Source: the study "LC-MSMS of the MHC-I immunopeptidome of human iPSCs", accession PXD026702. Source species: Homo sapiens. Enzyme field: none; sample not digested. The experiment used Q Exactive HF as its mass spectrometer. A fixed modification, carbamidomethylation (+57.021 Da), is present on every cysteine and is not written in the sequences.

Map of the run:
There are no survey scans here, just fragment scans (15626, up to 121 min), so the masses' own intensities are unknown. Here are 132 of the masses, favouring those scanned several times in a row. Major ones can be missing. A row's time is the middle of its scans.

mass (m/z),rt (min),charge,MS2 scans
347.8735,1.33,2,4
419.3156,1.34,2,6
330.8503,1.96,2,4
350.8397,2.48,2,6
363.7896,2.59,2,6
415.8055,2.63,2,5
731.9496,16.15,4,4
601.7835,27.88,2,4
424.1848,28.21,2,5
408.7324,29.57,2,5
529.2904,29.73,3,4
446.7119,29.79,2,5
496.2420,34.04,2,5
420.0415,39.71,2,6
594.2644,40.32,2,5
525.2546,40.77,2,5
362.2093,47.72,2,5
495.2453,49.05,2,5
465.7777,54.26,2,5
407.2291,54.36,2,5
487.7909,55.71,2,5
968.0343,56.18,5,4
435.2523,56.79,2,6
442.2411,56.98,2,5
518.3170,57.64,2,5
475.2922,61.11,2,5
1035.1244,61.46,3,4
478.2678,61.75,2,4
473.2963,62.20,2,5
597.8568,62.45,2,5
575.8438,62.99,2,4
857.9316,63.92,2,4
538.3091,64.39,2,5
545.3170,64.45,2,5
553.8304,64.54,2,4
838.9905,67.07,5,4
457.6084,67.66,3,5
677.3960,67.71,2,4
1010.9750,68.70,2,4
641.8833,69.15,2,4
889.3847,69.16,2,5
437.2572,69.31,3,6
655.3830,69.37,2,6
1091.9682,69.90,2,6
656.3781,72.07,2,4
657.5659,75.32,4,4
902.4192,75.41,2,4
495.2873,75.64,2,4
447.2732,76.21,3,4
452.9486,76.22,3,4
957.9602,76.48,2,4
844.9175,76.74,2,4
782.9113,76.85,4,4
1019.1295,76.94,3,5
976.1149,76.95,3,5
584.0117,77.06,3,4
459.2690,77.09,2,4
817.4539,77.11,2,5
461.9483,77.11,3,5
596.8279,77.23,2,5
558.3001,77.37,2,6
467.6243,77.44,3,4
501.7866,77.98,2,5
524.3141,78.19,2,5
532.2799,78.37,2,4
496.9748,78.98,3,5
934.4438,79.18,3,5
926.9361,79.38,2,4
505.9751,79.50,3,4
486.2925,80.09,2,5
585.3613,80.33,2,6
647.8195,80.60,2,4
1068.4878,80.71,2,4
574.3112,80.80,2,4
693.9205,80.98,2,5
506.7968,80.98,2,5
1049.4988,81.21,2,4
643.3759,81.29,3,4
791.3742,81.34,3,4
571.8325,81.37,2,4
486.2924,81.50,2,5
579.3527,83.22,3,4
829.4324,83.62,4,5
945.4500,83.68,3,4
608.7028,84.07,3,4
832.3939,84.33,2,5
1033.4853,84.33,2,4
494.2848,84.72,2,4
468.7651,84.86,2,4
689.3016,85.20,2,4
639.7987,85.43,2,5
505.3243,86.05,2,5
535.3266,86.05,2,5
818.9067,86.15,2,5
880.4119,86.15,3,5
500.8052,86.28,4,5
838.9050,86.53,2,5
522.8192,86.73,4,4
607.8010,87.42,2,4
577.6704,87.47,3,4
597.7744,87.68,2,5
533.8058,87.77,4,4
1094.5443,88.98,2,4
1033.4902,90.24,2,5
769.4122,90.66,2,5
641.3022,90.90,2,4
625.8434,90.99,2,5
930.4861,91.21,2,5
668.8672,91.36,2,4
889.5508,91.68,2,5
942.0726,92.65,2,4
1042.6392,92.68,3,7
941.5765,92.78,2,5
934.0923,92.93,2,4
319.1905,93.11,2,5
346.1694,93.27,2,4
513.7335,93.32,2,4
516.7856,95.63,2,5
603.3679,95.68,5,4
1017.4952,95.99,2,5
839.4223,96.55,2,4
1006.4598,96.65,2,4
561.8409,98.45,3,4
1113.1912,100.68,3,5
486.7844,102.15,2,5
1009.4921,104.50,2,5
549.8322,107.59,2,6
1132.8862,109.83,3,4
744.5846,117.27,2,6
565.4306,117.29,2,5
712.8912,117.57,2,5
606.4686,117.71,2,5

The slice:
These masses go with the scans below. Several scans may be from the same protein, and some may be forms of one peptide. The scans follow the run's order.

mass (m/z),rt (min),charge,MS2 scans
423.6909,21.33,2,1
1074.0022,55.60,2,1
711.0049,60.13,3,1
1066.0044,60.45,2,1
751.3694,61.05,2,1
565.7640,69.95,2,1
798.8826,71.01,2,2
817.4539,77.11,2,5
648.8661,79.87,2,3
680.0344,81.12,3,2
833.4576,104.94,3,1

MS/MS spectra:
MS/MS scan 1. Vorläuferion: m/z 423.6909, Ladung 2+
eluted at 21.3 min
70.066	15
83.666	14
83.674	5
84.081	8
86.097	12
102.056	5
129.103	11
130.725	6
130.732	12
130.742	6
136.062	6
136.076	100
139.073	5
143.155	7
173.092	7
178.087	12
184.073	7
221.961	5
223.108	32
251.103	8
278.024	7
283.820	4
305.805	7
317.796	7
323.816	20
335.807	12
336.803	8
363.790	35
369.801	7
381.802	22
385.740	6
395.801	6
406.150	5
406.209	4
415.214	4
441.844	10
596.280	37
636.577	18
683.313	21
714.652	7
Ions assigned: y6 596.28 | y7 +S 683.31 | b2 +YS 251.10 | a2 223.11 | immonium Y 136.08
Peptide: YSGGSRGY - 85%; or another sequence or form - 15%
Protein: Heterogeneous nuclear ribonucleoprotein A1 (HNRNPA1, P09651)

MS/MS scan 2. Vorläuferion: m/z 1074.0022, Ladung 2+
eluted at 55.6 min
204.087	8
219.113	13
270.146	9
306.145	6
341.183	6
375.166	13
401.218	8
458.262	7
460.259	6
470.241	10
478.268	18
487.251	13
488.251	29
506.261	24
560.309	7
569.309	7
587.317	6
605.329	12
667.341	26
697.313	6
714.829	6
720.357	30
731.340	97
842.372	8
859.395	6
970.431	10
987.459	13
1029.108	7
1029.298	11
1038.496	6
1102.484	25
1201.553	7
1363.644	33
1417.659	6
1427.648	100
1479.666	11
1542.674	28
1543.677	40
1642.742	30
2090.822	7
Ions assigned: y5 487.25 | y7 +PM[Oxidation] 731.34 | y8 +Q 859.40 | y9 +Q 987.46 | y10 +D 1102.48 | y11 +V 1201.55 | y13 +PE 1427.65 | y14 +D 1542.67 | b2 +FA 219.11 | b3 +S 306.15 | b5 +SL 506.26 | b6 +V 605.33 | b7 +D 720.36 | y7-CH4SO 667.34 | y8-NH3 842.37 | y9-NH3 970.43 | y13-CH4SO 1363.64 | b4-H2O 375.17 | b5-H2O 488.25 | b6-H2O 587.32 | b15-H2O 1642.74 | a5 478.27 | internal PEVDQQ 697.31 | y14 iso1 1543.68
Peptide: FASSLVDPEVDQQPM[Oxidation]GPEGK - 99%
Protein: POZ-, AT hook-, and zinc finger-containing protein 1 (PATZ1, Q9HBE1)

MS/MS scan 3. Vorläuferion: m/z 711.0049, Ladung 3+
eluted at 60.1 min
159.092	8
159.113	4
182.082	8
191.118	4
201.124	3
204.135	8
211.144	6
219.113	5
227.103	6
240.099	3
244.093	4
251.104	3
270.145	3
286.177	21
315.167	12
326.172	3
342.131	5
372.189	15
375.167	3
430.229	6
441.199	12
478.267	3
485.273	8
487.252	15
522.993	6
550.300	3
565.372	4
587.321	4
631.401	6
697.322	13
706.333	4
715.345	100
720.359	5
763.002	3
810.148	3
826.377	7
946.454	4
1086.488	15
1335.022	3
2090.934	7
Relative to scan 2, this peptide measures about 16.00 Da lighter. Recurring here: that scan's b2, b7 and y5. Moved by the same mass: scan 2's y7 to 715.35, y10 to 1086.49.
Ions assigned: y2 +GK 204.14 | y4 +PE 430.23 | y5 +G 487.25 | y7 +PM 715.35 | y10 +DQQ 1086.49 | y13²⁺ +PEV 706.33 | b2 +FA 219.11 | b7 720.36 | b9 +PE 946.45 | y3-H2O 315.17 | y8-NH3 826.38 | b4-H2O 375.17 | b6-H2O 587.32 | a2 191.12 | internal SL 201.12 | internal PE 227.10 | internal DQ 244.09 | internal PEV 326.17 | internal DPE 342.13 | internal VDPE 441.20
Peptide: FASSLVDPEVDQQPMGPEGK - 90%
Protein: POZ-, AT hook-, and zinc finger-containing protein 1 (PATZ1, Q9HBE1)

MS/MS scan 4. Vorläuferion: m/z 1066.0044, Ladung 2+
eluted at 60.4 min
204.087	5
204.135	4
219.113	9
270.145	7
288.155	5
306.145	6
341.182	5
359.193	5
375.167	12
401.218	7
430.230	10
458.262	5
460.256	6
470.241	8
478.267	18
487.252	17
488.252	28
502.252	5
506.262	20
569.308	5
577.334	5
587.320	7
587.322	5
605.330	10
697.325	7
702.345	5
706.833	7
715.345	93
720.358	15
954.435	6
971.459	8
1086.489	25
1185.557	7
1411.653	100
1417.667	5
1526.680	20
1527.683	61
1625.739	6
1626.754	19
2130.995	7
The same neutral mass as scan 3, at another charge and at about the same time. The peaks in common include that scan's b2, b7, y2, y4, y5, y7 and y10.
Ions assigned: y2 +GK 204.14 | y4 +PE 430.23 | y5 +G 487.25 | y7 +PM 715.35 | y9 +QQ 971.46 | y10 +D 1086.49 | y11 +V 1185.56 | y13 +PE 1411.65 | y14 +D 1526.68 | y15 +V 1625.74 | b2 +FA 219.11 | b3 +S 306.15 | b5 +SL 506.26 | b6 +V 605.33 | b7 +D 720.36 | y9-NH3 954.44 | b4-H2O 375.17 | b5-H2O 488.25 | b6-H2O 587.32 | b7-H2O 702.35 | b15-H2O 1626.75 | a5 478.27 | a6 577.33 | parent 2131.00 | internal SSL-H2O 270.15 | internal SSL 288.16 | internal ASSL 359.19
Peptide: FASSLVDPEVDQQPMGPEGK - 99%
Protein: POZ-, AT hook-, and zinc finger-containing protein 1 (PATZ1, Q9HBE1)

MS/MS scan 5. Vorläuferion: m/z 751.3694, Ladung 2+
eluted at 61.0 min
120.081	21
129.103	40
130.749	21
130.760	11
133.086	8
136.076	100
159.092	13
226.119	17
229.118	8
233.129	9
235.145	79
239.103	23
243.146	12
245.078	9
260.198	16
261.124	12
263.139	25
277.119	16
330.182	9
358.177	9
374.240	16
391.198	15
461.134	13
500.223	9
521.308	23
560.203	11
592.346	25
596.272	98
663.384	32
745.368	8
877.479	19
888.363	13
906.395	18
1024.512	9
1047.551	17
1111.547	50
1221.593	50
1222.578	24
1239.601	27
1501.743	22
Ions assigned: y2 +KI 260.20 | y3 +N 374.24 | y4 +F 521.31 | y5 +A 592.35 | y6 +A 663.38 | y8 +DV 877.48 | y9 +M[Oxidation] 1024.51 | y10 +S 1111.55 | y11 +Q 1239.60 | b2 +YV 263.14 | b3 +Q 391.20 | y10-CH4SO 1047.55 | y11-H2O 1221.59 | y11-NH3 1222.58 | a2 235.15 | parent 1501.74 | internal NK 243.15 | immonium F 120.08 | immonium Y 136.08
Peptide: YVQSM[Oxidation]DVAAFNKI - 99%
Protein: Elongation factor 1-beta (EEF1B2, P24534)

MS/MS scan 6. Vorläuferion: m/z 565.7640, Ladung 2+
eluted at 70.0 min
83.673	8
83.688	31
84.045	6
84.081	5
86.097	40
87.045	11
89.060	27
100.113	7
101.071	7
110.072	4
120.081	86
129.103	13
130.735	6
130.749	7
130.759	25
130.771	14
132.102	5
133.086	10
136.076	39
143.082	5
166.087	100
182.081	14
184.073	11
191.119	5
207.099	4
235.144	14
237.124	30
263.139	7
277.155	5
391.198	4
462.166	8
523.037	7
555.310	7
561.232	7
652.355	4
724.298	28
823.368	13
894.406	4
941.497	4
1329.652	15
Ions assigned: y1 +F 166.09 | y2 +A 237.12 | b2 +YV 263.14 | b3 +Q 391.20 | b6 +SMD 724.30 | b7 +V 823.37 | b8 +A 894.41 | a2 235.14 | internal AA 143.08 | internal QSMD 462.17 | immonium Q-NH3 84.05 | immonium Q 101.07 | immonium F 120.08 | immonium Y 136.08
Peptide: YVQSMDVAAF - 99%
Protein: Elongation factor 1-beta (EEF1B2, P24534)

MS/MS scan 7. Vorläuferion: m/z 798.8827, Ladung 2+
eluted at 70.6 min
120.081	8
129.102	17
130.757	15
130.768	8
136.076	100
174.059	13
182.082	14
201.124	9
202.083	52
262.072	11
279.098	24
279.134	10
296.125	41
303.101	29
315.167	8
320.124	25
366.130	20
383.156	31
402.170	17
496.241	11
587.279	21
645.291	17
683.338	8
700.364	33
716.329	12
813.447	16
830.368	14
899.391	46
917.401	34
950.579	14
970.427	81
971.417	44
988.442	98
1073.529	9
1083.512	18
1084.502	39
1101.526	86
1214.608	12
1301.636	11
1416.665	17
Ions assigned: y1 +Y 182.08 | y2 +N 296.13 | y3 +S 383.16 | y4 +L 496.24 | b1 +[Acetyl]-M 174.06 | b2 +E 303.10 | b3 +V 402.17 | b5 +KD 645.29 | b6 +A 716.33 | b7 +N 830.37 | b8 +S 917.40 | b9 +A 988.44 | b10 +L 1101.53 | b11 +L 1214.61 | b12 +S 1301.64 | y2-NH3 279.10 | y3-NH3 366.13 | b8-H2O 899.39 | b9-H2O 970.43 | b9-NH3 971.42 | b10-H2O 1083.51 | b10-NH3 1084.50 | a10 1073.53 | internal LS 201.12 | internal NS 202.08 | internal KDA 315.17 | immonium Y 136.08
Peptide: [Acetyl]-MEVKDANSALLSNY - 99%
Protein: DNA-directed RNA polymerase III subunit RPC9 (CRCP, O75575)

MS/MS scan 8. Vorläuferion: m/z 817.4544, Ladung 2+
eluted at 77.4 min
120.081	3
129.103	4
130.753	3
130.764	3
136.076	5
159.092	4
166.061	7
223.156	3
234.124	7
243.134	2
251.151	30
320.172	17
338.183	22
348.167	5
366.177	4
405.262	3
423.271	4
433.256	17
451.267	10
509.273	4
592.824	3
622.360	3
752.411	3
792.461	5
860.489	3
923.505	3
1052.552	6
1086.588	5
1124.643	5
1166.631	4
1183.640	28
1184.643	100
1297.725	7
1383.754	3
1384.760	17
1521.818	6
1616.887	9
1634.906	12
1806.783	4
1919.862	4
Ions assigned: y8 860.49 | y10 +PE 1086.59 | y11 +P 1183.64 | y13 +SL 1383.75 | b2 +IH 251.15 | b3 +S 338.18 | b4 +L 451.27 | y2-H2O 243.13 | b3-H2O 320.17 | b4-H2O 433.26 | a2 223.16 | a4 423.27 | internal PPEGK 509.27 | internal PPEGKL 622.36
Peptide: IHSLPPEGKLGIMEL - 90%
Protein: Cytochrome c oxidase subunit 8A, mitochondrial (COX8A, P10176)

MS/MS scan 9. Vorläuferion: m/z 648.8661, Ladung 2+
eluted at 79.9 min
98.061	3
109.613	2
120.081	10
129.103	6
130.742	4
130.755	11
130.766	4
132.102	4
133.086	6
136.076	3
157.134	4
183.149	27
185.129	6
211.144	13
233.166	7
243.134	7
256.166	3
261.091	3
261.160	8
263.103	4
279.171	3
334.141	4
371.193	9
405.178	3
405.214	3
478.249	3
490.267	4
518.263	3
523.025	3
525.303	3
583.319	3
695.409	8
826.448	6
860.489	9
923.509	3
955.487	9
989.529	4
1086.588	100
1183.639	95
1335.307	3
Ions assigned: y1 +I 132.10 | y7 860.49 | y8 +E 989.53 | y9 +P 1086.59 | y10 +P 1183.64 | b2 +LP 211.14 | b10²⁺ 583.32 | y2-H2O 243.13 | y3-H2O 371.19 | a2 183.15 | internal EM 261.09
Peptide: LPPEMVKLQEI - 60%; or LPPEGKLGIMEL - 30%
Different peptides fit this precursor.

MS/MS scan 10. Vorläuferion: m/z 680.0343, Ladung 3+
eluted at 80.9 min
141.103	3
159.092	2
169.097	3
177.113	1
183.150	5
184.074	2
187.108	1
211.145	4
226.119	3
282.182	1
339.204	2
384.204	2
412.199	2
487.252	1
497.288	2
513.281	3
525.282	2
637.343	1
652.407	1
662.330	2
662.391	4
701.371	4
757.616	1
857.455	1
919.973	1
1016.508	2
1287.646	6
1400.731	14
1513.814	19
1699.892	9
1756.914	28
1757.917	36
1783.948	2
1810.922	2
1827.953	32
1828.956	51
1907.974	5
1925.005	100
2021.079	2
Ions assigned: y10 1287.65 | y11 +L 1400.73 | y12 +I 1513.81 | y13 +W 1699.89 | y14 +G 1756.91 | y15 +A 1827.95 | y16 +P 1925.01 | b2 +LP 211.15 | b3 +A 282.18 | b4 +G 339.20 | b5 +W 525.28 | y15-NH3 1810.92 | y16-NH3 1907.97 | a2 183.15 | a5 497.29 | internal PA-CO 141.10 | internal PA 169.10 | internal PAG 226.12 | internal PAGW 412.20 | immonium W 159.09 | y14 iso1 1757.92 | y15 iso1 1828.96
Peptide: LPAGWILSHLETYRRPE - 90%
Protein: Cytochrome c oxidase subunit 8A, mitochondrial (COX8A, P10176)

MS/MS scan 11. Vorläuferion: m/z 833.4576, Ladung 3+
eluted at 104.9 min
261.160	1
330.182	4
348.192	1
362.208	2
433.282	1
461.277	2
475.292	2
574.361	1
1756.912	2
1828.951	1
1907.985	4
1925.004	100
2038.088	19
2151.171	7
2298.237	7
Ions assigned: y14 1756.91 | y16 +PA 1925.00 | y17 +L 2038.09 | y18 +L 2151.17 | y19 +F 2298.24 | b3 +VTF 348.19 | b4 +L 461.28 | b5 +L 574.36 | y16-NH3 1907.99 | b3-H2O 330.18 | a4 433.28 | internal FL 261.16 | internal TFL 362.21 | internal TFLL 475.29
Peptide: VTFLLPAGWILSHLETYRRPE - 90%
Protein: Cytochrome c oxidase subunit 8A, mitochondrial (COX8A, P10176)

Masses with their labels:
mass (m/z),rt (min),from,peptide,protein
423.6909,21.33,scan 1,YSGGSRGY,HNRNPA1
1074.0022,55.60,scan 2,FASSLVDPEVDQQPM[Oxidation]GPEGK,PATZ1
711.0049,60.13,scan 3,FASSLVDPEVDQQPMGPEGK,PATZ1
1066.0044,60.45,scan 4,FASSLVDPEVDQQPMGPEGK,PATZ1
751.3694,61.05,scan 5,YVQSM[Oxidation]DVAAFNKI,EEF1B2
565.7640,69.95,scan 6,YVQSMDVAAF,EEF1B2
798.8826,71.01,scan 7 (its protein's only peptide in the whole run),[Acetyl]-MEVKDANSALLSNY,CRCP (rests on one peptide)
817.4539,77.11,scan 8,IHSLPPEGKLGIMEL,COX8A
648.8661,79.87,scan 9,LPPEMVKLQEI (uncertain),-
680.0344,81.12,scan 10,LPAGWILSHLETYRRPE,COX8A
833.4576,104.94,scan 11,VTFLLPAGWILSHLETYRRPE,COX8A

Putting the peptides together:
- Scans 5 and 6: 2 peptides of Elongation factor 1-beta (EEF1B2, P24534). These scans cover residues 213-225 of its 225 residues.
- Scans 8, 10 and 11: 3 peptides of Cytochrome c oxidase subunit 8A, mitochondrial (COX8A, P10176). These scans cover residues 26-40 and 49-69 of its 69 residues.